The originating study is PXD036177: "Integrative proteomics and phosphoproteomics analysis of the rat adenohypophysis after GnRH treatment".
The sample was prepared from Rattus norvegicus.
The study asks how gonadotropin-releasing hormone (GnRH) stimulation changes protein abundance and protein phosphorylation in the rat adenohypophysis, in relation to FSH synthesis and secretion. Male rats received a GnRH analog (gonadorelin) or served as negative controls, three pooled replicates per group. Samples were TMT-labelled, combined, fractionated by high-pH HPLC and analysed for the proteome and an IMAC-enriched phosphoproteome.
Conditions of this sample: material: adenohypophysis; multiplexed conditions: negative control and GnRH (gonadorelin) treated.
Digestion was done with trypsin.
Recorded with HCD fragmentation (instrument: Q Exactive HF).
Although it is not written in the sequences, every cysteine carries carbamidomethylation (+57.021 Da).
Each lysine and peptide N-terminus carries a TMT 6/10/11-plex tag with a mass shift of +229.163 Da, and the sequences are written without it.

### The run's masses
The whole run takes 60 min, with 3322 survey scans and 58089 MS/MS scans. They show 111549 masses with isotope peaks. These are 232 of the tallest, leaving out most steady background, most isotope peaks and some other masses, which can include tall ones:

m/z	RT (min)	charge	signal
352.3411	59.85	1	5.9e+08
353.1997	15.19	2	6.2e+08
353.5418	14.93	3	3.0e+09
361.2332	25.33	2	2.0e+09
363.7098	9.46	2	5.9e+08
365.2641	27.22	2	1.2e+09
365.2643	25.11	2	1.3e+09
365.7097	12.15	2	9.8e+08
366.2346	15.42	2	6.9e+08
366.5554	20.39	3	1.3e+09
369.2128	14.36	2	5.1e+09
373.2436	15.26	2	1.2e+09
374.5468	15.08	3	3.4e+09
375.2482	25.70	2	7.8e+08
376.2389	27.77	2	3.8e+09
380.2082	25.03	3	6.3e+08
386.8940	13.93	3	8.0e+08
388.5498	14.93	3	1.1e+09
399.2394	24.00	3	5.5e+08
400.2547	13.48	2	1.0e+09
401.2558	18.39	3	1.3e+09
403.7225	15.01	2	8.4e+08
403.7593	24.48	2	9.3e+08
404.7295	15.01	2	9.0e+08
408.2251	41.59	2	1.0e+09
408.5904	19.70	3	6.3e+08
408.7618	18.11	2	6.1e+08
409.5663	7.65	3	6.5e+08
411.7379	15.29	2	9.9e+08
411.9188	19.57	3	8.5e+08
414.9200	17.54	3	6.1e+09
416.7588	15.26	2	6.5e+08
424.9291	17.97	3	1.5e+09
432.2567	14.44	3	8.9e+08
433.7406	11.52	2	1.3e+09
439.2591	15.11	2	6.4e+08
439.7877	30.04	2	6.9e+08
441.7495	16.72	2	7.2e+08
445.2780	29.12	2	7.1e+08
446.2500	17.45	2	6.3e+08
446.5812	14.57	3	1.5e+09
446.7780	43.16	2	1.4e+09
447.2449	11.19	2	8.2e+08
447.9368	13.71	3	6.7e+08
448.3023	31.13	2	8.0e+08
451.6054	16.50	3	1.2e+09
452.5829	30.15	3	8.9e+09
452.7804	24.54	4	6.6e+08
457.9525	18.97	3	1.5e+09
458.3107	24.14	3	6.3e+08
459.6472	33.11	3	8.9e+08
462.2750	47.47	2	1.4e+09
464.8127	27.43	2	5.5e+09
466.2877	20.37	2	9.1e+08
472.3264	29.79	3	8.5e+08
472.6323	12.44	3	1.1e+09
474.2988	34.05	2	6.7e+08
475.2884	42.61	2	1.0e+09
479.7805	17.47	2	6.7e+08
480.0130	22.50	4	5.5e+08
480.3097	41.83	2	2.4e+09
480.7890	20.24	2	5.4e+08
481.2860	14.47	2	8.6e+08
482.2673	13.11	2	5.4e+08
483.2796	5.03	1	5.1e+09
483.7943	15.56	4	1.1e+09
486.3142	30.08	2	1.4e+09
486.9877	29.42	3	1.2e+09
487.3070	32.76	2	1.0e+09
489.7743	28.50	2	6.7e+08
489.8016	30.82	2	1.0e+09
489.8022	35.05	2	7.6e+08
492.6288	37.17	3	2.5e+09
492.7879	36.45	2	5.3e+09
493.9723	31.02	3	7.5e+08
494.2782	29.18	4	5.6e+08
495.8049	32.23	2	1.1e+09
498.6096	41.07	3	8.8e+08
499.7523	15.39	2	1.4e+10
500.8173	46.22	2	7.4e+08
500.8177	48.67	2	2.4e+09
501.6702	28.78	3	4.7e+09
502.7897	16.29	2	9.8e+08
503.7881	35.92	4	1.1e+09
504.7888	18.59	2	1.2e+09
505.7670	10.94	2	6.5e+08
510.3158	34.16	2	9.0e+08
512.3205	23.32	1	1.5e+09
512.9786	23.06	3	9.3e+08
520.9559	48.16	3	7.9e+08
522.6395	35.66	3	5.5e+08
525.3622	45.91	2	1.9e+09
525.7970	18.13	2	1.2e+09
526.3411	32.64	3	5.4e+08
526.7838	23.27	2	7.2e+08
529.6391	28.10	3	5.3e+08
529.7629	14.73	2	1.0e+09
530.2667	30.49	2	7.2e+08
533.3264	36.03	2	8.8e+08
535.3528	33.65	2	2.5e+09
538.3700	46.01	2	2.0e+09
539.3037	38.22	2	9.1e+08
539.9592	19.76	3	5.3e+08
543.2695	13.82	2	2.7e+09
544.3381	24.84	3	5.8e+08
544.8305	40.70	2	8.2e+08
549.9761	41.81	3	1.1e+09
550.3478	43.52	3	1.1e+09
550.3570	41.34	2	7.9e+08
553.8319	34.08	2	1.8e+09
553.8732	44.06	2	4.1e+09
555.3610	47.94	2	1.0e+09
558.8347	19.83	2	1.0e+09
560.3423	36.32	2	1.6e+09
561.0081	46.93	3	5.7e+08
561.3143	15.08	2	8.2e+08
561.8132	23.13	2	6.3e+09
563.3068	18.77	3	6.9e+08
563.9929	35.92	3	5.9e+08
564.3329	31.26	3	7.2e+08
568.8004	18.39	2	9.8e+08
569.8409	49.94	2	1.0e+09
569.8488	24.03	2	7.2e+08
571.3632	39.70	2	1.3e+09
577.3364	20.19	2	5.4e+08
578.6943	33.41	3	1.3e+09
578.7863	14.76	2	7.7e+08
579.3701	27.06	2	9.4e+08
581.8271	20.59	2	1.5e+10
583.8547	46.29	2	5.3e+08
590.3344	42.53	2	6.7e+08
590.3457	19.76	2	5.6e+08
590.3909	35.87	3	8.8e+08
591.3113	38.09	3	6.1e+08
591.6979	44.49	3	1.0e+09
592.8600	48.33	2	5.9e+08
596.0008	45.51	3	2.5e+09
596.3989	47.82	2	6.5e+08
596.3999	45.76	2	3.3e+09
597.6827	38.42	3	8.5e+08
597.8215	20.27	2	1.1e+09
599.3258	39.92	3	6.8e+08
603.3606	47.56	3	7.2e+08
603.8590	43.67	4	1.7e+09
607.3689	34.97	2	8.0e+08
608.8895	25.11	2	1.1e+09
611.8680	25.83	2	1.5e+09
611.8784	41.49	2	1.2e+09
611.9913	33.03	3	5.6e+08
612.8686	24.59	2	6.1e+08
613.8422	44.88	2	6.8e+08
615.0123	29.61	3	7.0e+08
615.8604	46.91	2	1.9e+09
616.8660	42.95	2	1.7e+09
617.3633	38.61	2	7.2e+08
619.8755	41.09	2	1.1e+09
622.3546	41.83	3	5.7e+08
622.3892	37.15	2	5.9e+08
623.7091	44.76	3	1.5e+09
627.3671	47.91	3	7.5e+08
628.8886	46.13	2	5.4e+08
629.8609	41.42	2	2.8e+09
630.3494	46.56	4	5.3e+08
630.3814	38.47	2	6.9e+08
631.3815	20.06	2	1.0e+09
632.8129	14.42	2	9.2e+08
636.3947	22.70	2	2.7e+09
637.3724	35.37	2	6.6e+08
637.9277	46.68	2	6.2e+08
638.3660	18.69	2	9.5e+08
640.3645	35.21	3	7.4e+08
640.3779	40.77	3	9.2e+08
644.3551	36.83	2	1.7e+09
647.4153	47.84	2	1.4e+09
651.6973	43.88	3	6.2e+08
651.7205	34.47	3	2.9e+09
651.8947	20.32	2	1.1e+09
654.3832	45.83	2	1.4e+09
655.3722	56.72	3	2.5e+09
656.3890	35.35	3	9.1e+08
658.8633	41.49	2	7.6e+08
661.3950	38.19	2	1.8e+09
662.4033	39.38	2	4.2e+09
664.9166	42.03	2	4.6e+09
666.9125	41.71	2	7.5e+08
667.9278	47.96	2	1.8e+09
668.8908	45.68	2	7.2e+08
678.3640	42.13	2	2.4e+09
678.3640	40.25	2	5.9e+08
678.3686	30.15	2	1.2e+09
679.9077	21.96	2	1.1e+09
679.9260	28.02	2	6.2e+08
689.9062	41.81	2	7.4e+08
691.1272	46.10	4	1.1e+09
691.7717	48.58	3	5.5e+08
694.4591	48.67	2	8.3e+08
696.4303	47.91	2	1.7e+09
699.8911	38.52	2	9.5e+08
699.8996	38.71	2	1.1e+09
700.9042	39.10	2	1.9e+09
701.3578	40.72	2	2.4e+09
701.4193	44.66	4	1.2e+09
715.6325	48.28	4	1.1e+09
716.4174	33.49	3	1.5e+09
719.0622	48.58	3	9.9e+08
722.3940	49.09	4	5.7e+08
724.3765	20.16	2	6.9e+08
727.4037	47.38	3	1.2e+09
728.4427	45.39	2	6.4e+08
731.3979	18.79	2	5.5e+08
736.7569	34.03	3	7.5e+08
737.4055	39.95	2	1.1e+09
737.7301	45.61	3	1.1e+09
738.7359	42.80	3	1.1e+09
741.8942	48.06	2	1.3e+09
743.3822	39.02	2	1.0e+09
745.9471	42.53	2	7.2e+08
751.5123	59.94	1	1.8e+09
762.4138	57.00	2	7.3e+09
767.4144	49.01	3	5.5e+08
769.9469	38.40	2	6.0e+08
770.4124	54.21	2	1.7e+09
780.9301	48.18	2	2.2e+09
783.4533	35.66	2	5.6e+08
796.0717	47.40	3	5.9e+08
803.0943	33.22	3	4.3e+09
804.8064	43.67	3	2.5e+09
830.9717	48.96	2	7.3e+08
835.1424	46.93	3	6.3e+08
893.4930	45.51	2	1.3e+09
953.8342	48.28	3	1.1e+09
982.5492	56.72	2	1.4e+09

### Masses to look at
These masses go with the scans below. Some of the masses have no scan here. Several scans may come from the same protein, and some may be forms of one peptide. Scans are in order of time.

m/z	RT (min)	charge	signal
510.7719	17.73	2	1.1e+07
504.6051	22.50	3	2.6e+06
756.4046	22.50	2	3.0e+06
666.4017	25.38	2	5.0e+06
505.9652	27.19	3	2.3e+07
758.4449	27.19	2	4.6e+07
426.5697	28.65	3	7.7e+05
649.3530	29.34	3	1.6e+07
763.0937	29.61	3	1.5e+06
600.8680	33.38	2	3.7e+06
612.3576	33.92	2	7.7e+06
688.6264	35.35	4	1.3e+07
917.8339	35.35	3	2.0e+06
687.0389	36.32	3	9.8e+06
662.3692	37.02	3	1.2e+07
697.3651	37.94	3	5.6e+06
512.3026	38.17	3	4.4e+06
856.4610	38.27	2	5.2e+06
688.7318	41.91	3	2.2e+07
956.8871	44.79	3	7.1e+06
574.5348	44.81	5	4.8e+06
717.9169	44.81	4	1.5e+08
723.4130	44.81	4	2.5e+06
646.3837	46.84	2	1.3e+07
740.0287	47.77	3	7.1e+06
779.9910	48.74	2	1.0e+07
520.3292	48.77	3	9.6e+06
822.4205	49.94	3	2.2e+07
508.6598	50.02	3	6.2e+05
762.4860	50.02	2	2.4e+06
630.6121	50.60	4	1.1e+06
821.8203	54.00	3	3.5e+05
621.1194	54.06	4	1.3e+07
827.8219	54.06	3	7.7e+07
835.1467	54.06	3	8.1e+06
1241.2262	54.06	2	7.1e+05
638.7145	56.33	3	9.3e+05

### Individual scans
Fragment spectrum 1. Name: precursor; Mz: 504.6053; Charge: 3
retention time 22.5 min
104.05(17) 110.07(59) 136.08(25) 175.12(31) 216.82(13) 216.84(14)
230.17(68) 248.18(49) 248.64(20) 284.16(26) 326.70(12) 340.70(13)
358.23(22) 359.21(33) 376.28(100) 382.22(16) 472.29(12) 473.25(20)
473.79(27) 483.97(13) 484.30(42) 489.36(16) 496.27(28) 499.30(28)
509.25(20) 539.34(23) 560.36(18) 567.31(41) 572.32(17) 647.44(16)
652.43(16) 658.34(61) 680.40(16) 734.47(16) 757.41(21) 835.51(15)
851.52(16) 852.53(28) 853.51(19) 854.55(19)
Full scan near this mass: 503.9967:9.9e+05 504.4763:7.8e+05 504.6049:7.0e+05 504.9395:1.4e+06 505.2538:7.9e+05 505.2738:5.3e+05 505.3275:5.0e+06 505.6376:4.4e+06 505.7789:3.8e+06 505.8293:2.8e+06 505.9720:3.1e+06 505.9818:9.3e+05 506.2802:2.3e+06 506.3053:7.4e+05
Best candidate: AQNDVM(+15.99)TMK [low, 50%] or AQNDVMTM(+15.99)K [low, 40%]
What each peak is (top candidate): 376.28 -> y1; 658.34 -> b4; 757.41 -> b5; 104.05 -> M immonium; 230.17 -> tag ion

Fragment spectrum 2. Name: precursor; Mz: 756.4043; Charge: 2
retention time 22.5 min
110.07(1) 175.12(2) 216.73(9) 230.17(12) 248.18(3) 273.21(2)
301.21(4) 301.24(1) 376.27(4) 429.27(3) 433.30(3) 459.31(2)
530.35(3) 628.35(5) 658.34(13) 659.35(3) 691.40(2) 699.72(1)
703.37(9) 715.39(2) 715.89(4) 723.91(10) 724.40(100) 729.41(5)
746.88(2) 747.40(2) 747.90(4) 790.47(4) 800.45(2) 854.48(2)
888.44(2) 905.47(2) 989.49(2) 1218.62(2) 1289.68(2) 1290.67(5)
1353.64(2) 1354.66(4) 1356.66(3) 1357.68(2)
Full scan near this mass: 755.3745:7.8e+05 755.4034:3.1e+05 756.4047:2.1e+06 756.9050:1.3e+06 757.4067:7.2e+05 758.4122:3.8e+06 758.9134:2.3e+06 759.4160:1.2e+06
Best candidate: AQNDVMTM(+15.99)K [very high, 99%]
What each peak is: 376.27 -> y1; 854.48 -> y5; 301.21 -> b1; 429.27 -> b2; 658.34 -> b4; 888.44 -> b6; 989.49 -> b7; 459.31 -> y2-64; 691.40 -> y4-64; 790.47 -> y5-64; 273.21 -> a1; 724.40 -> precursor-64(2+); 747.40 -> precursor-18(2+); 747.90 -> precursor-17(2+); 230.17 -> tag ion

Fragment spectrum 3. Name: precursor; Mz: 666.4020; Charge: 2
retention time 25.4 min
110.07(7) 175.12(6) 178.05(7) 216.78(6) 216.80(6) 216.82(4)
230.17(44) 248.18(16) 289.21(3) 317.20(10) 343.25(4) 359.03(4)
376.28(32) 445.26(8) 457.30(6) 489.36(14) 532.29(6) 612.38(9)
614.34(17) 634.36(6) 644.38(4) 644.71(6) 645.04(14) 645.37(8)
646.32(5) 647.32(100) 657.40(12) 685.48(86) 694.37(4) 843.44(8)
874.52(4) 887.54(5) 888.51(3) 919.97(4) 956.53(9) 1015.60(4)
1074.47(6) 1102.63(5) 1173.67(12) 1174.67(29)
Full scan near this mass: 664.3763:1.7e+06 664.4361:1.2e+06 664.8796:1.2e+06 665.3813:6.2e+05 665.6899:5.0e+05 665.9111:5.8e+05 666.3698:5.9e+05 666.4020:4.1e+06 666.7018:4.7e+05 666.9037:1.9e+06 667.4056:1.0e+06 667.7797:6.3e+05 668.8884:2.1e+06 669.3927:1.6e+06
Best candidate: SQSDPVLK [very high, 99%]
What each peak is: 376.28 -> y1; 489.36 -> y2; 685.48 -> y4; 887.54 -> y6; 1015.60 -> y7; 317.20 -> b1; 445.26 -> b2; 532.29 -> b3; 647.32 -> b4; 843.44 -> b6; 956.53 -> b7; 289.21 -> a1; 657.40 -> precursor-18(2+); 230.17 -> tag ion

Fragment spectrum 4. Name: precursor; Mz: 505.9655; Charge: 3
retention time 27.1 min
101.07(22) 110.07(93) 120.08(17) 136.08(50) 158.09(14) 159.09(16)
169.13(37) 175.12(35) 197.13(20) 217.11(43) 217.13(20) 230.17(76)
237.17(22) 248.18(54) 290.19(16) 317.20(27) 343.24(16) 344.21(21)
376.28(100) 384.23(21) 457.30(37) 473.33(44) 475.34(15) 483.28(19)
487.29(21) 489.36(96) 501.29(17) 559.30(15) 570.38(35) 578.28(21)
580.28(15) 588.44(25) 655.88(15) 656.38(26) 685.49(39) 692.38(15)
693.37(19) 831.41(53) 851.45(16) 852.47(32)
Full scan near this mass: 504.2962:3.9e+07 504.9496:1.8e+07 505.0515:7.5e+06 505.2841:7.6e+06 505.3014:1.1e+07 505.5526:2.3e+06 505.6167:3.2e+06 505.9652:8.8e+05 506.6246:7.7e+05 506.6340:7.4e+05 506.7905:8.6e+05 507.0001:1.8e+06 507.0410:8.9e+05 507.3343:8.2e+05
Against scan 3, this peptide measures about 184.09 Da heavier. Shared peaks include that scan's b1, y1, y2 and y4. Moved by the same mass: scan 3's b4 to 831.41 (b6 here).
Best candidate: SPSQSDPVLK [very high, 99%]
What each peak is: 376.28 -> y1; 489.36 -> y2; 588.44 -> y3; 685.49 -> y4; 343.24 -> y4(2+); 317.20 -> b1; 501.29 -> b3; 831.41 -> b6; 483.28 -> b3-18; 101.07 -> Q immonium; 230.17 -> tag ion

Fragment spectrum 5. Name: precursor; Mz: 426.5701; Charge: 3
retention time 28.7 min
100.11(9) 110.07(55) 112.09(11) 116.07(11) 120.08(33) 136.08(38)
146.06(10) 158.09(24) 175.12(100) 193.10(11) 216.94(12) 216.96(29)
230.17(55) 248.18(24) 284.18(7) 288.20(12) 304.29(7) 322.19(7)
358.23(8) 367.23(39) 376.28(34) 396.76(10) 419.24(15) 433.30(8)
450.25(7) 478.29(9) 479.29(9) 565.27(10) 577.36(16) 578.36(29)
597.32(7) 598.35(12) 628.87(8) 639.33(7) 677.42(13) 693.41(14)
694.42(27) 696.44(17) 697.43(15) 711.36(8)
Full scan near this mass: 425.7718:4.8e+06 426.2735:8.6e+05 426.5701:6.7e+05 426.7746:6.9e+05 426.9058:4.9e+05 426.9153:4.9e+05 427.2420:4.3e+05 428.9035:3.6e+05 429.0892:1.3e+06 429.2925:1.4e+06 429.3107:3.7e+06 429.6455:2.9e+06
Best candidate: HLSNFQFR [very high, 99%]
What each peak is: 175.12 -> y1; 322.19 -> y2; 450.25 -> y3; 597.32 -> y4; 711.36 -> y5; 367.23 -> b1; 284.18 -> b3(2+); 158.09 -> y1-17; 110.07 -> H immonium; 112.09 -> R-17 immonium; 120.08 -> F immonium; 230.17 -> tag ion

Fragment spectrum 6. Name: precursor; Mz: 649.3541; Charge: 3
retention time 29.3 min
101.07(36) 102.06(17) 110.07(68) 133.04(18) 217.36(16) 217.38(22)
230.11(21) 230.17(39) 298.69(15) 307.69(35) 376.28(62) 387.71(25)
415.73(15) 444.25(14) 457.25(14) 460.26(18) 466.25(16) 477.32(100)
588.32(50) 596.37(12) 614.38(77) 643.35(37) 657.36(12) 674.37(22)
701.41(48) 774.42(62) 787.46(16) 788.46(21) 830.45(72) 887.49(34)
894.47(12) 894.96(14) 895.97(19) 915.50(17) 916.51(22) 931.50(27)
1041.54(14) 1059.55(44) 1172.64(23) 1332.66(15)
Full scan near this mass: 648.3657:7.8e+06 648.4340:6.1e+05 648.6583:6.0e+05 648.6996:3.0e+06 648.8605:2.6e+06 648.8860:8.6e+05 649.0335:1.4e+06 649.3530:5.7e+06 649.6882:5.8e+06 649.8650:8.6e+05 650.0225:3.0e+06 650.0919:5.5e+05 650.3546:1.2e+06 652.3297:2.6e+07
Best candidate: TEQLETQLCHTK [very high, 99%]
What each peak is: 376.28 -> y1; 477.32 -> y2; 614.38 -> y3; 307.69 -> y3(2+); 774.42 -> y4; 387.71 -> y4(2+); 887.49 -> y5; 444.25 -> y5(2+); 460.26 -> b2; 588.32 -> b3; 701.41 -> b4; 830.45 -> b5; 931.50 -> b6; 1059.55 -> b7; 1172.64 -> b8; 1332.66 -> b9; 596.37 -> y3-18; 298.69 -> y3-18(2+); 1041.54 -> b7-18; 643.35 -> precursor-18(3+); 230.11 -> int. TQ; 101.07 -> Q immonium; 102.06 -> E immonium; 110.07 -> H immonium; 133.04 -> C(cam) immonium; 230.17 -> tag ion

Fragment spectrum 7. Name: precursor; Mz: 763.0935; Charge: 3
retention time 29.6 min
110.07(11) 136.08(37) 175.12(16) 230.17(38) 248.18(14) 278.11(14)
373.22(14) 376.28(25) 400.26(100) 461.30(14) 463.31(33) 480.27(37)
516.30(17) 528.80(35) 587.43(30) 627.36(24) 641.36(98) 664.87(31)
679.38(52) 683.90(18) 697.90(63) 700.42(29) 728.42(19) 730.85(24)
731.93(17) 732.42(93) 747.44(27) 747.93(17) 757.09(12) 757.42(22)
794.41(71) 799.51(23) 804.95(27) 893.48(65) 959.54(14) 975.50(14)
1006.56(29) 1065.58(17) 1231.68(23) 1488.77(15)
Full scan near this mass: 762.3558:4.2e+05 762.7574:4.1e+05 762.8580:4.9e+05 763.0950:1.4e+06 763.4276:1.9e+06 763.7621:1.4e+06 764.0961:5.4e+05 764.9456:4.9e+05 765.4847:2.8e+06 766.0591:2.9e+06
Best candidate: KPDCPPQIVDSESK [very high, 99%]
What each peak is: 376.28 -> y1; 463.31 -> y2; 679.38 -> y4; 794.41 -> y5; 893.48 -> y6; 1006.56 -> y7; 1231.68 -> y9; 664.87 -> y10(2+); 1488.77 -> y11; 587.43 -> b1; 799.51 -> b3; 400.26 -> b3(2+); 959.54 -> b4; 480.27 -> b4(2+); 528.80 -> b5(2+); 641.36 -> b7(2+); 697.90 -> b8(2+); 747.44 -> b9(2+); 804.95 -> b10(2+); 757.09 -> precursor-18(3+); 757.42 -> precursor-17(3+); 230.17 -> tag ion

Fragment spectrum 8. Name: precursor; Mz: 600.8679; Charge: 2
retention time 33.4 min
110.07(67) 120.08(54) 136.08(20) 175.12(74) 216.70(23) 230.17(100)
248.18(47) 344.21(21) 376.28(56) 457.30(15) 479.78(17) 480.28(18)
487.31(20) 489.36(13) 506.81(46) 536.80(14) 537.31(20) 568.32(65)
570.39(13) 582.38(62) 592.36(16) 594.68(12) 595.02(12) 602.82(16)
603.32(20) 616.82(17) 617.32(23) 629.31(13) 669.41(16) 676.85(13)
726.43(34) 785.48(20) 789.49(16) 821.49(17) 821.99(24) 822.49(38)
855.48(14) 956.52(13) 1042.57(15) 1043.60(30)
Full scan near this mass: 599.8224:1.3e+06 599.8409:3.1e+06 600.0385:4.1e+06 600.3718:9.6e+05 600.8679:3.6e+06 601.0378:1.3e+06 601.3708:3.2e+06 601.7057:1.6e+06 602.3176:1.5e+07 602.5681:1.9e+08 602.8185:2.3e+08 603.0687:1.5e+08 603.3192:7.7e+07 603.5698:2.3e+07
Best candidate: NLITNLQR [very high, 99%]
What each peak is: 175.12 -> y1; 344.21 -> b1; 457.30 -> b2; 570.39 -> b3; 785.48 -> b5; 726.43 -> y6-18; 592.36 -> precursor-17(2+); 230.17 -> tag ion

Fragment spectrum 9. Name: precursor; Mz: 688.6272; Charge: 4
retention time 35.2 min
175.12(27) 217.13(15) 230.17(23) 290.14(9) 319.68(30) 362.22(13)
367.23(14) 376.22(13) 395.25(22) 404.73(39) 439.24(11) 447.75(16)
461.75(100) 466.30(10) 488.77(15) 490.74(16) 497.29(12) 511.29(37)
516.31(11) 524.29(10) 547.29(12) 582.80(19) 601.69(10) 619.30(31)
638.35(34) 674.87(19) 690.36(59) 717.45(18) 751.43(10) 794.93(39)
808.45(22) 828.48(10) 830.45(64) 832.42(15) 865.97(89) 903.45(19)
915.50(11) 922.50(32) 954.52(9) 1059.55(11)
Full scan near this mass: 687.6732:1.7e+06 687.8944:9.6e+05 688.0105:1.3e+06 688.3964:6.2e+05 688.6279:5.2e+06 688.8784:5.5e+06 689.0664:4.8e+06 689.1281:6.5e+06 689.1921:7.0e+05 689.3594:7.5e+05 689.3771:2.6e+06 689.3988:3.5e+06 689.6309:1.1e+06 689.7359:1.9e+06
Best candidate: HVGDLGNVAAGKDGVANVSIEDR [very high, 99%]
What each peak is: 175.12 -> y1; 290.14 -> y2; 619.30 -> y5; 832.42 -> y7; 903.45 -> y8; 1059.55 -> y10; 794.93 -> y13(2+); 830.45 -> y14(2+); 865.97 -> y15(2+); 915.50 -> y16(2+); 367.23 -> b1; 466.30 -> b2; 638.35 -> b4; 319.68 -> b4(2+); 751.43 -> b5; 376.22 -> b5(2+); 808.45 -> b6; 404.73 -> b6(2+); 922.50 -> b7; 461.75 -> b7(2+); 511.29 -> b8(2+); 230.17 -> tag ion

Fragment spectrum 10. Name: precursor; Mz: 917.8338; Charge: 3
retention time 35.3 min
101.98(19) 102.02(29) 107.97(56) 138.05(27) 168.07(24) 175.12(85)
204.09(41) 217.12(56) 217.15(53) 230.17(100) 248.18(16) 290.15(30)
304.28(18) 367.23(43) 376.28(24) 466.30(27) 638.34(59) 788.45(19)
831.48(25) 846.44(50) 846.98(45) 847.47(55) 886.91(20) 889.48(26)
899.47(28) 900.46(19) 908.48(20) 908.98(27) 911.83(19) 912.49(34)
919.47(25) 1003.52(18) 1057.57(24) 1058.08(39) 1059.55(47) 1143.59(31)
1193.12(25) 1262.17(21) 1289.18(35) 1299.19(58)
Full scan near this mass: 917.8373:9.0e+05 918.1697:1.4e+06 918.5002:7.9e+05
Same neutral mass as scan 9, in a different charge state and at about the same time. The peaks in common include that scan's b1, b2, b4, y1, y2 and y10.
Best candidate: HVGDLGNVAAGKDGVANVSIEDR [high, 90%]
What each peak is: 175.12 -> y1; 290.15 -> y2; 1059.55 -> y10; 1057.57 -> y19(2+); 1143.59 -> y21(2+); 1193.12 -> y22(2+); 367.23 -> b1; 466.30 -> b2; 638.34 -> b4; 846.98 -> b13(2+); 1289.18 -> b22(2+); 1058.08 -> b18-18(2+); 911.83 -> precursor-18(3+); 230.17 -> tag ion; 847.47 -> b13(2+) isotope

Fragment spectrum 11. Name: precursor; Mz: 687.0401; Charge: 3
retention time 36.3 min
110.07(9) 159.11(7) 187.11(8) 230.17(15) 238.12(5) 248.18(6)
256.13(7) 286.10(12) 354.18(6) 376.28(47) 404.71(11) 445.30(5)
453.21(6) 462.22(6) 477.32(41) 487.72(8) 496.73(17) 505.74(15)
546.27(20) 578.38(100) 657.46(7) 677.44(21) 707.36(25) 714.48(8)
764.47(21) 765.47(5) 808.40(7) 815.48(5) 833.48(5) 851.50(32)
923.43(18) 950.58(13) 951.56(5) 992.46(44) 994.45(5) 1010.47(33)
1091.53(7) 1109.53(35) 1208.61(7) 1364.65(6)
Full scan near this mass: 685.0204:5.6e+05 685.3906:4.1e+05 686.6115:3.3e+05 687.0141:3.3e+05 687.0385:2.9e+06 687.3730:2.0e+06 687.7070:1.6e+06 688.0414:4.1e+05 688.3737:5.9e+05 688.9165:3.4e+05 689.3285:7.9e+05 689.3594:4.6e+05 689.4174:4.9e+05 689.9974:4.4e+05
Best candidate: GYQETDSVVSSVTTK [very high, 99%]
What each peak is: 376.28 -> y1; 477.32 -> y2; 578.38 -> y3; 677.44 -> y4; 764.47 -> y5; 851.50 -> y6; 950.58 -> y7; 707.36 -> b4; 808.40 -> b5; 923.43 -> b6; 1010.47 -> b7; 1109.53 -> b8; 1208.61 -> b9; 992.46 -> b7-18; 1091.53 -> b8-18; 1364.65 -> b11-18; 159.11 -> int. SV-28; 187.11 -> int. SV; 230.17 -> tag ion

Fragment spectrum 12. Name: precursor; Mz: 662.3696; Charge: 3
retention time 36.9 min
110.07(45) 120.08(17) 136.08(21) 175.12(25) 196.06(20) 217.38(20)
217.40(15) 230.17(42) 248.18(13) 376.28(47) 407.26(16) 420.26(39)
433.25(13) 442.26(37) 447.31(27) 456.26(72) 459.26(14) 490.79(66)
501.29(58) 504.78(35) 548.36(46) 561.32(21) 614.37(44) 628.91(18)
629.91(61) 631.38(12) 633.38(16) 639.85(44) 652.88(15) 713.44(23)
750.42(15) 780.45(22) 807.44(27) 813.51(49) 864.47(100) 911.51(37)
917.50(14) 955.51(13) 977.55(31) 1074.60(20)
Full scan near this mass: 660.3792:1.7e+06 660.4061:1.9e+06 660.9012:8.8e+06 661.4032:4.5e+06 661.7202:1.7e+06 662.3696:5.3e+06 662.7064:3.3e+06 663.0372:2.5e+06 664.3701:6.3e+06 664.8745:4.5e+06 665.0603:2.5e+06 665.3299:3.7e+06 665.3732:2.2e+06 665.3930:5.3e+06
Best candidate: GDGP(+15.99)VQGVIHFEQK [very low, 35%]
What each peak is: 376.28 -> y1; 633.38 -> y3; 780.45 -> y4; 917.50 -> y5; 459.26 -> y5(2+); 955.51 -> b8; 110.07 -> H immonium; 120.08 -> F immonium; 230.17 -> tag ion

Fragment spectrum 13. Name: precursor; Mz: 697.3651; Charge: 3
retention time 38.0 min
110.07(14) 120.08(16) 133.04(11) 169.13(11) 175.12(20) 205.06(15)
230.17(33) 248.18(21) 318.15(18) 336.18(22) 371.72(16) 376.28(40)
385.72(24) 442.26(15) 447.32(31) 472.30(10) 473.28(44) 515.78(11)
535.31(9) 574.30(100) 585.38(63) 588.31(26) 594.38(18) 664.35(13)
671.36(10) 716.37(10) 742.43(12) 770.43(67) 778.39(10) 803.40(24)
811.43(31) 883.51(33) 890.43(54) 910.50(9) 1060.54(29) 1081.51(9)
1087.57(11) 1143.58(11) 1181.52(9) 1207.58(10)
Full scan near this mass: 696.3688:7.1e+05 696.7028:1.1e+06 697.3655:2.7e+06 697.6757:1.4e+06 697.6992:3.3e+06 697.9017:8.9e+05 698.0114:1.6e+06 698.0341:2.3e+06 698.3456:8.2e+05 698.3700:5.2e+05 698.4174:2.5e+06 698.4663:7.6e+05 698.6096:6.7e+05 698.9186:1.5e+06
Best candidate: TENPVIM(+15.99)GLSSQN(+0.98)GQLR [very high, 99%]
What each peak is: 175.12 -> y1; 473.28 -> y4; 588.31 -> y5; 716.37 -> y6; 803.40 -> y7; 890.43 -> y8; 1060.54 -> y10; 1207.58 -> y11; 574.30 -> b3; 671.36 -> b4; 770.43 -> b5; 883.51 -> b6; 1087.57 -> b8; 1143.58 -> y11-64; 742.43 -> a5; 205.06 -> int. M(+15.99)G; 318.15 -> int. IM(+15.99)G; 230.17 -> tag ion

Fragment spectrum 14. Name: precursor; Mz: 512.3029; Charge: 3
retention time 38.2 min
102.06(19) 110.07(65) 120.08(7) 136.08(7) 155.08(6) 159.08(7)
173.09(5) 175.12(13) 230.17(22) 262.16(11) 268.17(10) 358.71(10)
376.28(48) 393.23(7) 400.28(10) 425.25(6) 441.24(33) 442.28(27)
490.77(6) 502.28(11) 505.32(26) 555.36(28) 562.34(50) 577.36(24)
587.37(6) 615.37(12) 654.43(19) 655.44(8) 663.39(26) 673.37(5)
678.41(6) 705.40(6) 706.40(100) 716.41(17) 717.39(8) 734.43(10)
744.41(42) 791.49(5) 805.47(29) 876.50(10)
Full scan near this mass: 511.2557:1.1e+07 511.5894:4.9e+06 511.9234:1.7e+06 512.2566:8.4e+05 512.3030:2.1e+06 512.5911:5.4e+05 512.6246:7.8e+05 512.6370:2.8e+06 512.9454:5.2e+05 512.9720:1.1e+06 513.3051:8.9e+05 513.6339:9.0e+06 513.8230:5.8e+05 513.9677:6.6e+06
Best candidate: NASLEHVLPGLR [very high, 99%]
What each peak is: 175.12 -> y1; 442.28 -> y4; 555.36 -> y5; 654.43 -> y6; 791.49 -> y7; 502.28 -> b3; 615.37 -> b4; 744.41 -> b5; 441.24 -> b6(2+); 490.77 -> b7(2+); 425.25 -> y4-17; 587.37 -> a4; 716.41 -> a5; 268.17 -> int. LPG; 102.06 -> E immonium; 110.07 -> H immonium; 230.17 -> tag ion

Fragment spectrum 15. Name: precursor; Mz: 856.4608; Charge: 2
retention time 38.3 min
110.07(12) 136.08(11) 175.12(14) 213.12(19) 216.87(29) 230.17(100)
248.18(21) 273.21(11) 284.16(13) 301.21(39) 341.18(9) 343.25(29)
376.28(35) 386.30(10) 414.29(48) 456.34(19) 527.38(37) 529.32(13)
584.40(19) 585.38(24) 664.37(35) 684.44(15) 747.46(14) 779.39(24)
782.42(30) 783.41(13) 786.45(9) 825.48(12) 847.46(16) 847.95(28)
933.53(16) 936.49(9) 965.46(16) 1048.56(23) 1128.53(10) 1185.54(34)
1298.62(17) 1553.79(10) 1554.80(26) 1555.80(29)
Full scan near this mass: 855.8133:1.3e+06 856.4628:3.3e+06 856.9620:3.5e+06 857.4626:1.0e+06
Best candidate: ALLGYADDQCK [very high, 99%]
What each peak is: 376.28 -> y1; 664.37 -> y3; 779.39 -> y4; 965.46 -> y6; 1128.53 -> y7; 1185.54 -> y8; 1298.62 -> y9; 301.21 -> b1; 414.29 -> b2; 527.38 -> b3; 584.40 -> b4; 747.46 -> b5; 933.53 -> b7; 1048.56 -> b8; 273.21 -> a1; 386.30 -> a2; 847.46 -> precursor-18(2+); 847.95 -> precursor-17(2+); 136.08 -> Y immonium; 230.17 -> tag ion

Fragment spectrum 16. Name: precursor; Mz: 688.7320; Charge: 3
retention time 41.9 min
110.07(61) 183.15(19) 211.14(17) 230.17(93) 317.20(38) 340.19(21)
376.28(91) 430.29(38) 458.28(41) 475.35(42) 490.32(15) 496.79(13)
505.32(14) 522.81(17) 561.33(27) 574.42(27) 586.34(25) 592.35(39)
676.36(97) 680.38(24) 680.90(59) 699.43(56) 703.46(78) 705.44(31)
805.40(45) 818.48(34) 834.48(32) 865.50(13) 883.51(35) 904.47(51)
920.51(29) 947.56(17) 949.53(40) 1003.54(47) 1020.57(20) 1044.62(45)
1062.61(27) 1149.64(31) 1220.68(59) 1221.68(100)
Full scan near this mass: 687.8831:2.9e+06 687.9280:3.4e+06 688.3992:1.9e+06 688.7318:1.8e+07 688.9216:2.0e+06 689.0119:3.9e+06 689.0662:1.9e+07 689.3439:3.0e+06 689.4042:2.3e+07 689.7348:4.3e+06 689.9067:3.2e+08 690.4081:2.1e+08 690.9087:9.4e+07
Best candidate: NELLPSHPLELSEK [very high, 99%]
What each peak is: 376.28 -> y1; 505.32 -> y2; 592.35 -> y3; 705.44 -> y4; 834.48 -> y5; 947.56 -> y6; 1044.62 -> y7; 522.81 -> y7(2+); 586.34 -> b3; 699.43 -> b4; 883.51 -> b6; 1020.57 -> b7; 680.38 -> b10(2+); 865.50 -> b6-18; 1003.54 -> b7-17; 340.19 -> int. PLE; 110.07 -> H immonium; 230.17 -> tag ion

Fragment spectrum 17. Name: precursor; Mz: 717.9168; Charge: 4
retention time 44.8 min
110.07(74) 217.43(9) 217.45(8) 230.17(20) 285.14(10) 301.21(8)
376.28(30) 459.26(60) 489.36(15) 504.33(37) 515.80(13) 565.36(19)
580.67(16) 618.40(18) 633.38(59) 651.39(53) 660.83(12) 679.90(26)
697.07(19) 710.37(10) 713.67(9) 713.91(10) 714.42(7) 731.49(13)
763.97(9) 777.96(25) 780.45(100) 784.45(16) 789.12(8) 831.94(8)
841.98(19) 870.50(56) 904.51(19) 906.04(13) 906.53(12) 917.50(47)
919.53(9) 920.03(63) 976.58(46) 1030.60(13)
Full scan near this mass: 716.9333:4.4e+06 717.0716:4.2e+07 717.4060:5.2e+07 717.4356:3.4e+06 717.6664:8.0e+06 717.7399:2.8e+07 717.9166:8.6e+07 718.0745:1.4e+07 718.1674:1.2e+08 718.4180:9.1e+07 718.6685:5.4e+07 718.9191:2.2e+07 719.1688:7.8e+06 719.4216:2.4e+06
Best candidate: AVCVLKGDGPVQGVIHFEQK [very high, 99%]
What each peak is: 376.28 -> y1; 504.33 -> y2; 633.38 -> y3; 780.45 -> y4; 917.50 -> y5; 459.26 -> y5(2+); 1030.60 -> y6; 515.80 -> y6(2+); 784.45 -> y12(2+); 301.21 -> b1; 565.36 -> b6(2+); 651.39 -> b8(2+); 679.90 -> b9(2+); 777.96 -> b11(2+); 841.98 -> b12(2+); 870.50 -> b13(2+); 920.03 -> b14(2+); 976.58 -> b15(2+); 697.07 -> b16(3+); 789.12 -> b18(3+); 285.14 -> int. HF; 110.07 -> H immonium; 230.17 -> tag ion

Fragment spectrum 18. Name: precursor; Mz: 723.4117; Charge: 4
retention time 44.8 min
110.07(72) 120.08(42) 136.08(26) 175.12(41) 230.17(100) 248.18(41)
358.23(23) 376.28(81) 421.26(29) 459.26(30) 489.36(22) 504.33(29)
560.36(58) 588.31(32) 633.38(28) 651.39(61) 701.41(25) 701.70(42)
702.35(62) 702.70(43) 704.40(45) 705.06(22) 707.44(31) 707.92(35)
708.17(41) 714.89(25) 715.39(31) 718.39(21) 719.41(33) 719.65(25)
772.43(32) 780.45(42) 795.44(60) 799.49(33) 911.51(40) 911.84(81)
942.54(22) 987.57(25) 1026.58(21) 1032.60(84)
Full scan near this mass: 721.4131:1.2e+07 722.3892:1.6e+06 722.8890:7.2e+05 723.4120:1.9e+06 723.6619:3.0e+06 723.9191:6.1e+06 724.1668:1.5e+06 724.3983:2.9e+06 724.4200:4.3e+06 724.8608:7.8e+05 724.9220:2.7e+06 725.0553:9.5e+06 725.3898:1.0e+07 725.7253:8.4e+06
Best candidate: unassigned

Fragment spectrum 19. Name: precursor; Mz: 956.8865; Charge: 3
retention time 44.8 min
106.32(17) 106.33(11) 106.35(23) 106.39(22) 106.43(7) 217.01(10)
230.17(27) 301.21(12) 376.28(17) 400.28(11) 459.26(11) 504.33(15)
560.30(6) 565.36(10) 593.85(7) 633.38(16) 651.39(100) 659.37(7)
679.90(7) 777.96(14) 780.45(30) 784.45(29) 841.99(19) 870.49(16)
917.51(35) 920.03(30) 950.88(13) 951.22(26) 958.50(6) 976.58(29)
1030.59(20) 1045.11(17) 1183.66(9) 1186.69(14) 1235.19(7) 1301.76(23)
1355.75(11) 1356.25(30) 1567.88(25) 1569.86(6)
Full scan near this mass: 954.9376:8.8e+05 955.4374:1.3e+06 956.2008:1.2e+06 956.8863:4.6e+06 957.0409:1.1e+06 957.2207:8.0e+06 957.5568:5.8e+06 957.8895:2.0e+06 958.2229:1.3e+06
Same neutral mass as scan 17, in a different charge state and at about the same time. Shared peaks include that scan's y1, y2, y3, y4, y5, y5(2+), y6 and y12(2+).
Best candidate: AVCVLKGDGPVQGVIHFEQK [very high, 99%]
What each peak is: 376.28 -> y1; 504.33 -> y2; 633.38 -> y3; 780.45 -> y4; 917.51 -> y5; 459.26 -> y5(2+); 1030.59 -> y6; 1186.69 -> y8; 593.85 -> y8(2+); 1567.88 -> y12; 784.45 -> y12(2+); 1235.19 -> y18(2+); 301.21 -> b1; 400.28 -> b2; 560.30 -> b3; 659.37 -> b4; 565.36 -> b6(2+); 1301.76 -> b8; 651.39 -> b8(2+); 679.90 -> b9(2+); 777.96 -> b11(2+); 841.99 -> b12(2+); 870.49 -> b13(2+); 920.03 -> b14(2+); 976.58 -> b15(2+); 1045.11 -> b16(2+); 950.88 -> precursor-18(3+); 951.22 -> precursor-17(3+); 230.17 -> tag ion

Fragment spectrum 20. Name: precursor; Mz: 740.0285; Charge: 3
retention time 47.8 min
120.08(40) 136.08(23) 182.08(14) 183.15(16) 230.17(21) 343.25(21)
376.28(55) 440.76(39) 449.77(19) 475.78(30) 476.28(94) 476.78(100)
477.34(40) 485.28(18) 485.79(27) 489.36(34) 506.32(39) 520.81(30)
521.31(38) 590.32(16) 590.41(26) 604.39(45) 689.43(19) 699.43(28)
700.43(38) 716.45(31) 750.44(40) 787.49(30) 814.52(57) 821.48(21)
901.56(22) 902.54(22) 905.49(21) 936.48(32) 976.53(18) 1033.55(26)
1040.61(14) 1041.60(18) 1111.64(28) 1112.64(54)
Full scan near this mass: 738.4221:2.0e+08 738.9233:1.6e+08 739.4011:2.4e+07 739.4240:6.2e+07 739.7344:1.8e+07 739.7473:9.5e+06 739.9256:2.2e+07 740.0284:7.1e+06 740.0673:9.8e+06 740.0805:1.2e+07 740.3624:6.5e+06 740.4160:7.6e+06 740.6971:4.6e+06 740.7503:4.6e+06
Best candidate: SCIYNAQTDPFCPIFR [low, 60%]
What each peak is: 936.48 -> y7; 590.32 -> b3; 120.08 -> F immonium; 136.08 -> Y immonium; 230.17 -> tag ion

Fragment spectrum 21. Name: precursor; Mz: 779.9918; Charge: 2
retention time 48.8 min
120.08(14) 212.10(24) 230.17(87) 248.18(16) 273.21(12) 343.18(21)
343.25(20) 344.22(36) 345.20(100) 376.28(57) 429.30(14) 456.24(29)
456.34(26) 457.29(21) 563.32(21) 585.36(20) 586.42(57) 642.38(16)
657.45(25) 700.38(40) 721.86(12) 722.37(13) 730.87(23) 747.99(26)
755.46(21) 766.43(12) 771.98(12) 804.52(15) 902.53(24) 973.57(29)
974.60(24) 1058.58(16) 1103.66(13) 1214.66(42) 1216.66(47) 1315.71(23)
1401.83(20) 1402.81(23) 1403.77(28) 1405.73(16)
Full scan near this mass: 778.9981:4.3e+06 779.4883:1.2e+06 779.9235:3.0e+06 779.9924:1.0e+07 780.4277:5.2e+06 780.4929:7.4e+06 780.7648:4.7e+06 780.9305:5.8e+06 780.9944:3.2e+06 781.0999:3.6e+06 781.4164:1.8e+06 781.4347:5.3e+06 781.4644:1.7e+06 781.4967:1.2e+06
Best candidate: NIQGLFAPLK [very high, 99%]
What each peak is: 376.28 -> y1; 586.42 -> y3; 657.45 -> y4; 804.52 -> y5; 344.22 -> b1; 457.29 -> b2; 585.36 -> b3; 642.38 -> b4; 755.46 -> b5; 902.53 -> b6; 973.57 -> b7; 429.30 -> a2; 120.08 -> F immonium; 230.17 -> tag ion

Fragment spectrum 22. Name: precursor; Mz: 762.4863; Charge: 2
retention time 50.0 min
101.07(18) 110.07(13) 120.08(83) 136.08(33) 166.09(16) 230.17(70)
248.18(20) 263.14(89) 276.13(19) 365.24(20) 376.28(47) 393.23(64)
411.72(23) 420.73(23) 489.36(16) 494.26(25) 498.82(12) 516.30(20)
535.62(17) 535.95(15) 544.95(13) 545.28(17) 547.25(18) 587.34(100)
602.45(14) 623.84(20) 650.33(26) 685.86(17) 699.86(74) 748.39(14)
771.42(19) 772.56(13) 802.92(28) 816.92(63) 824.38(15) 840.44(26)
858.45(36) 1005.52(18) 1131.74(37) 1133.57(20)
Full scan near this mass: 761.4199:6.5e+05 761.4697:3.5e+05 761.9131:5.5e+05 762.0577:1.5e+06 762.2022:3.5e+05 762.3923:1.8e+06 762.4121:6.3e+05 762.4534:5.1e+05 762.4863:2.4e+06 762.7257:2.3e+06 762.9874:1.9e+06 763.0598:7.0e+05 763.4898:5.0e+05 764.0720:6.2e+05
Best candidate: YPYVAVLLK [very high, 99%]
What each peak is: 376.28 -> y1; 489.36 -> y2; 602.45 -> y3; 1131.74 -> y8; 393.23 -> b1; 365.24 -> a1; 136.08 -> Y immonium; 230.17 -> tag ion

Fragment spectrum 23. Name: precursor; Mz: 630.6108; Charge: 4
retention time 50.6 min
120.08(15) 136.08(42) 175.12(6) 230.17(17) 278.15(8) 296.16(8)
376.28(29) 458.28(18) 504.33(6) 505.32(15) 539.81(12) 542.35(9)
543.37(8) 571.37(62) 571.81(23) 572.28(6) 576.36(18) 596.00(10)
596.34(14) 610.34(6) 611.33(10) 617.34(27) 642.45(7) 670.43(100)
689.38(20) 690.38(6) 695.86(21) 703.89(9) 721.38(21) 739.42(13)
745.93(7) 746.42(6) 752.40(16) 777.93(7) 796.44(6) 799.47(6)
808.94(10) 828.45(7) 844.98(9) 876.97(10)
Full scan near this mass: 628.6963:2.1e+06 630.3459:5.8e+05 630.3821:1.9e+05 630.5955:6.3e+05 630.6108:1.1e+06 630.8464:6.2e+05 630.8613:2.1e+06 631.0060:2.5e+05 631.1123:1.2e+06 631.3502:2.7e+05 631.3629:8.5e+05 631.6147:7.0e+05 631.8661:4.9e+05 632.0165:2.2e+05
Best candidate: VELVPPTLGEIPTAIQSM(+15.99)K with a sodium ion in place of a proton (+21.982 Da); the site is not settled [high, 90%]
What each peak is: 376.28 -> y1; 721.38 -> y11(2+); 777.93 -> y12(2+); 828.45 -> y13(2+); 876.97 -> y14(2+); 458.28 -> b2; 571.37 -> b3; 670.43 -> b4; 689.38 -> y11-64(2+); 745.93 -> y12-64(2+); 844.98 -> y14-64(2+); 543.37 -> a3; 278.15 -> int. PPT-18; 296.16 -> int. PPT; 230.17 -> tag ion

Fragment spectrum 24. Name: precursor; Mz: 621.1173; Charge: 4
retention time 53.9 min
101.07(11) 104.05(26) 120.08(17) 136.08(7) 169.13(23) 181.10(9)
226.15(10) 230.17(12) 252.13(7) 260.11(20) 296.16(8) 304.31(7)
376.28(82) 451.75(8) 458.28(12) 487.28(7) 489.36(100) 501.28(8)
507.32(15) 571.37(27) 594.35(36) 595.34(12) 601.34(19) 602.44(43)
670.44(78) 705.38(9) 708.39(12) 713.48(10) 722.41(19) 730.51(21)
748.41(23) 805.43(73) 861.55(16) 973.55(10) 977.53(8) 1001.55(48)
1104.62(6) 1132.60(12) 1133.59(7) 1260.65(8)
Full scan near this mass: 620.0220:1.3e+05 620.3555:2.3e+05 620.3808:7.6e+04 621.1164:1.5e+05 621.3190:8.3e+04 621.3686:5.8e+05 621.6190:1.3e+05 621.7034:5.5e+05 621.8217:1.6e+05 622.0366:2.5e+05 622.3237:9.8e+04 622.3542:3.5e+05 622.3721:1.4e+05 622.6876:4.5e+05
Compared with scan 23, this peptide measures about 37.97 Da lighter. Recurring here: that scan's b2, b3, b4 and y1.
Best candidate: VELVPPTLGEIPTAIQSMK [high, 90%]
What each peak is: 376.28 -> y1; 507.32 -> y2; 594.35 -> y3; 722.41 -> y4; 1104.62 -> y8; 458.28 -> b2; 571.37 -> b3; 670.44 -> b4; 705.38 -> y4-17; 296.16 -> int. PPT; 101.07 -> Q immonium; 104.05 -> M immonium; 230.17 -> tag ion
Probable second peptide in the scan: EEIFGPVMQILK, 3+, precursor 621.37. Ions: 489.36 -> y2; 601.34 -> b3; 602.44 -> y3; 730.51 -> y4; 748.41 -> b4; 805.43 -> b5; 861.55 -> y5; 1001.55 -> b7; 1132.60 -> b8; 1260.65 -> b9

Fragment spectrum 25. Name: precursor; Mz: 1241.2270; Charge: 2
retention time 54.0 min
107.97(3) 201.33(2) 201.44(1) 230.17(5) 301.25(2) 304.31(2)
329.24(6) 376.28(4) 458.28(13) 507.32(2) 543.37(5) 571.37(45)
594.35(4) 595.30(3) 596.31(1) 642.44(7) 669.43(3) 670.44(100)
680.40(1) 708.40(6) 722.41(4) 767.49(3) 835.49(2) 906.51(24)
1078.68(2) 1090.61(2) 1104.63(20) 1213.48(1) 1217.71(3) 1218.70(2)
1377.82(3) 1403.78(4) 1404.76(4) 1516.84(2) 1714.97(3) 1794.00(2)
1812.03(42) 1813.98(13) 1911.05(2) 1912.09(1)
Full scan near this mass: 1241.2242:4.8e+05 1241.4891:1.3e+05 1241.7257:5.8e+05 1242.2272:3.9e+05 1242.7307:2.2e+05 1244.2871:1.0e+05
The same neutral mass as scan 24, in a different charge state and at about the same time. The peaks in common include that scan's b2, b3, b4, y1, y2, y3, y4 and y8.
Best candidate: VELVPPTLGEIPTAIQSMK [very high, 99%]
What each peak is: 376.28 -> y1; 507.32 -> y2; 594.35 -> y3; 722.41 -> y4; 835.49 -> y5; 1104.63 -> y8; 1217.71 -> y9; 1403.78 -> y11; 1714.97 -> y14; 1812.03 -> y15; 329.24 -> b1; 458.28 -> b2; 571.37 -> b3; 670.44 -> b4; 767.49 -> b5; 1078.68 -> b8; 1377.82 -> b11; 1794.00 -> y15-18; 301.25 -> a1; 543.37 -> a3; 642.44 -> a4; 230.17 -> tag ion

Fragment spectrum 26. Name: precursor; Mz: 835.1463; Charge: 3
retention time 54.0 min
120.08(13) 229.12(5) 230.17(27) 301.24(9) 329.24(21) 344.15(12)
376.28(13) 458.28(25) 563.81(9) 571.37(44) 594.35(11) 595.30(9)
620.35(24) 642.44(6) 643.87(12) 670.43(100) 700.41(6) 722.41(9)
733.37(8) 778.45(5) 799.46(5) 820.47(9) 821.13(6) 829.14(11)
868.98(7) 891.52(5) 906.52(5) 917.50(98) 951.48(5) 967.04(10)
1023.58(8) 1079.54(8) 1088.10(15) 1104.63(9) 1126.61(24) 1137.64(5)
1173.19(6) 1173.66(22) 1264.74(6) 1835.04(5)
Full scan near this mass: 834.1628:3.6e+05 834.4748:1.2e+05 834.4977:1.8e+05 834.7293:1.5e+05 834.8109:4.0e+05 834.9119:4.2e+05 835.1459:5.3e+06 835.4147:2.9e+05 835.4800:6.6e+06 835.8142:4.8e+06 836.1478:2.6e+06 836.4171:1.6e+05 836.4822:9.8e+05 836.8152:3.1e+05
Best candidate: none found

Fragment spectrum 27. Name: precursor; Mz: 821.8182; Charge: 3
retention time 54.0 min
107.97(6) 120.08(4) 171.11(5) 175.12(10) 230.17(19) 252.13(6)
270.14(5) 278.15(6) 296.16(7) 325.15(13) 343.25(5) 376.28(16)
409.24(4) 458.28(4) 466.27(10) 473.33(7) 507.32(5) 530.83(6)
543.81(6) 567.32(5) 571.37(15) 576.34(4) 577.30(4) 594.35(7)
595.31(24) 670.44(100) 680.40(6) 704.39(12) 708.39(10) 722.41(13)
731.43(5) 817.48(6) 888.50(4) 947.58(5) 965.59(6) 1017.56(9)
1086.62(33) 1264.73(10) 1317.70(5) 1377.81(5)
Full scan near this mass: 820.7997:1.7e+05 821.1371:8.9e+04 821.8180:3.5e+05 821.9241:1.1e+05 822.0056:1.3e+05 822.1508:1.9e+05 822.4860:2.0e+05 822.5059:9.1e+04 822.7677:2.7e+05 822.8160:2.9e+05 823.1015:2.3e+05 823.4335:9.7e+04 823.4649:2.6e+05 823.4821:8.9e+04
Best candidate: unknown

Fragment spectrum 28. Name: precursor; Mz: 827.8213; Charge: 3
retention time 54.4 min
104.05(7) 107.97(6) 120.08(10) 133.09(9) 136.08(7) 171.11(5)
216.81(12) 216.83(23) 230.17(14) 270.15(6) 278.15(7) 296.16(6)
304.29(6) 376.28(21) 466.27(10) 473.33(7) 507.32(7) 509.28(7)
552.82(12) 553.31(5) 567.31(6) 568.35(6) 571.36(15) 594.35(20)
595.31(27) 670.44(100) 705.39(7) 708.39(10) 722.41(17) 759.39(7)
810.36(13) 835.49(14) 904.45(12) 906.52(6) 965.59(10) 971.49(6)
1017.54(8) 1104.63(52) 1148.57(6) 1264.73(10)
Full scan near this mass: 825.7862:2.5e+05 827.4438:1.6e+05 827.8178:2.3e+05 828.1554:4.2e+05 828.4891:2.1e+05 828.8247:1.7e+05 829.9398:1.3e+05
The same neutral mass as scan 24, at another charge. Recurring here: scan 24's b3, b4, y1, y2, y3, y4 and y8.
Best candidate: VELVPPTLGEIPTAIQSMK [very high, 99%]
What each peak is: 376.28 -> y1; 507.32 -> y2; 594.35 -> y3; 722.41 -> y4; 835.49 -> y5; 906.52 -> y6; 1104.63 -> y8; 552.82 -> y8(2+); 571.36 -> b3; 670.44 -> b4; 965.59 -> b7; 1264.73 -> b10; 705.39 -> y4-17; 171.11 -> int. LG; 270.15 -> int. PTA; 278.15 -> int. PPT-18; 296.16 -> int. PPT; 466.27 -> int. PPTLG; 595.31 -> int. PPTLGE; 104.05 -> M immonium; 230.17 -> tag ion

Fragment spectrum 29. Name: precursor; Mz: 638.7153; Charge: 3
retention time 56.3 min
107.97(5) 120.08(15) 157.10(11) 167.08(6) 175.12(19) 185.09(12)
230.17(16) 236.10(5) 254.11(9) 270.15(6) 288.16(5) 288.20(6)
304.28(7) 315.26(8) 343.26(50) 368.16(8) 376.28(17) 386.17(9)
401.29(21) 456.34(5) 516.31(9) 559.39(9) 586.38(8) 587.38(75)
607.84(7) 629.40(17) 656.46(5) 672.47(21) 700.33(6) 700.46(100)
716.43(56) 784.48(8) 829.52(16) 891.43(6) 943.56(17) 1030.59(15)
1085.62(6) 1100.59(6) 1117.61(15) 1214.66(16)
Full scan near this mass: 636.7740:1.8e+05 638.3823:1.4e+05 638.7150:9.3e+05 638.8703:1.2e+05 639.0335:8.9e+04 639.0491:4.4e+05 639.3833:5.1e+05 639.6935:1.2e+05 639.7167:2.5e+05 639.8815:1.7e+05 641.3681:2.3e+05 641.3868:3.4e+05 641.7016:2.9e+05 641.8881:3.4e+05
Best candidate: LPFLPSSNLSLDILR [very high, 99%]
What each peak is: 175.12 -> y1; 288.20 -> y2; 401.29 -> y3; 516.31 -> y4; 629.40 -> y5; 716.43 -> y6; 829.52 -> y7; 943.56 -> y8; 1030.59 -> y9; 1117.61 -> y10; 1214.66 -> y11; 607.84 -> y11(2+); 343.26 -> b1; 587.38 -> b3; 700.46 -> b4; 1085.62 -> b8; 1100.59 -> y10-17; 315.26 -> a1; 559.39 -> a3; 672.47 -> a4; 157.10 -> int. PS-28; 167.08 -> int. PS-18; 185.09 -> int. PS; 386.17 -> int. PSSN; 120.08 -> F immonium; 230.17 -> tag ion

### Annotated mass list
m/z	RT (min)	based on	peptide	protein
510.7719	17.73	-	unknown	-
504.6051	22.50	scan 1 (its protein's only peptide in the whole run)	AQNDVM(+15.99)TMK (site uncertain)	Bcap29 (rests on one peptide)
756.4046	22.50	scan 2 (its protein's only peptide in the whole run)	AQNDVMTM(+15.99)K	Bcap29 (rests on one peptide)
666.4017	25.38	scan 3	SQSDPVLK	Glod4
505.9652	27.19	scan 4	SPSQSDPVLK	Glod4
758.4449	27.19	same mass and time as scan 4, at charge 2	SPSQSDPVLK	Glod4
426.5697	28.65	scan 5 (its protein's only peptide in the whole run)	HLSNFQFR	Ncbp1 (rests on one peptide)
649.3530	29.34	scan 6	TEQLETQLCHTK	Rsf1
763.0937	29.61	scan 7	KPDCPPQIVDSESK	Rsf1
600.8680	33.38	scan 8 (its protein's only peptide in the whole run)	NLITNLQR	Colec12 (rests on one peptide)
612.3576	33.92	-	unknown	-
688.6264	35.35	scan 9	HVGDLGNVAAGKDGVANVSIEDR	Sod1
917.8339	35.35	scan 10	HVGDLGNVAAGKDGVANVSIEDR	Sod1
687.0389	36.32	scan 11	GYQETDSVVSSVTTK	P2rx4
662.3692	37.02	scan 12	GDGP(+15.99)VQGVIHFEQK (only a guess)	Sod1, if the peptide is right
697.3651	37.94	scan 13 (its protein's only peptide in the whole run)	TENPVIM(+15.99)GLSSQN(+0.98)GQLR	Ddx6 (rests on one peptide)
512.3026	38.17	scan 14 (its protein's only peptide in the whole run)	NASLEHVLPGLR	Psmb10 (rests on one peptide)
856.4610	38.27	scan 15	ALLGYADDQCK	Glod4
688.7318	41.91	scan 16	NELLPSHPLELSEK	Pomp
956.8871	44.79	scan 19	AVCVLKGDGPVQGVIHFEQK	Sod1
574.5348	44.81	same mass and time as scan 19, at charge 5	AVCVLKGDGPVQGVIHFEQK	Sod1
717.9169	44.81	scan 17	AVCVLKGDGPVQGVIHFEQK	Sod1
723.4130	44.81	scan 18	unknown	-
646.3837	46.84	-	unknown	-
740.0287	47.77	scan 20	SCIYNAQTDPFCPIFR (uncertain)	P2rx4, if the peptide is right
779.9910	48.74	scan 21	NIQGLFAPLK	Pomp
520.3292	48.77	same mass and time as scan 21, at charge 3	NIQGLFAPLK	Pomp
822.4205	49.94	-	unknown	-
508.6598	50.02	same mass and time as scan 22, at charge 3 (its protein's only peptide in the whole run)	YPYVAVLLK	Commd6 (rests on one peptide)
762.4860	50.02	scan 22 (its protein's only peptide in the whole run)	YPYVAVLLK	Commd6 (rests on one peptide)
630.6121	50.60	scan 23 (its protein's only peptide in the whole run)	VELVPPTLGEIPTAIQSM(+15.99)K with a sodium ion in place of a proton (+21.982 Da); the site is not settled	Atp5mg (rests on one peptide)
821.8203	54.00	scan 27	unknown	-
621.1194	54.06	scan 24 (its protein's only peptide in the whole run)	VELVPPTLGEIPTAIQSMK	Atp5mg (rests on one peptide)
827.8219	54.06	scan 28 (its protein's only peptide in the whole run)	VELVPPTLGEIPTAIQSMK	Atp5mg (rests on one peptide)
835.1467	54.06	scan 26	unknown	-
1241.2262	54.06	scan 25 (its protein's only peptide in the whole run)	VELVPPTLGEIPTAIQSMK	Atp5mg (rests on one peptide)
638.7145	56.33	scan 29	LPFLPSSNLSLDILR	Pomp

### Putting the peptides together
- Scans 3, 4 and 15: 3 peptides of Glyoxalase domain-containing protein 4 (Glod4, Q5I0D1). These scans cover residues 131-140 and 173-183 of its 298 residues.
- Scans 6 and 7: 2 peptides of Remodeling and spacing factor 1 (Rsf1, D3ZGQ8). These scans cover residues 461-472 and 749-762 of its 1448 residues.
- Scans 9, 10, 17 and 19: 2 peptides of Superoxide dismutase [Cu-Zn] (Sod1, P07632). These scans cover residues 5-24 and 81-103 of its 154 residues. Scan 12 may belong here too.
- Scans 16, 21 and 29: 3 peptides of Proteasome maturation protein (Pomp, M0RBE4). These scans cover residues 96-109, 125-134 and 148-162 of its 197 residues.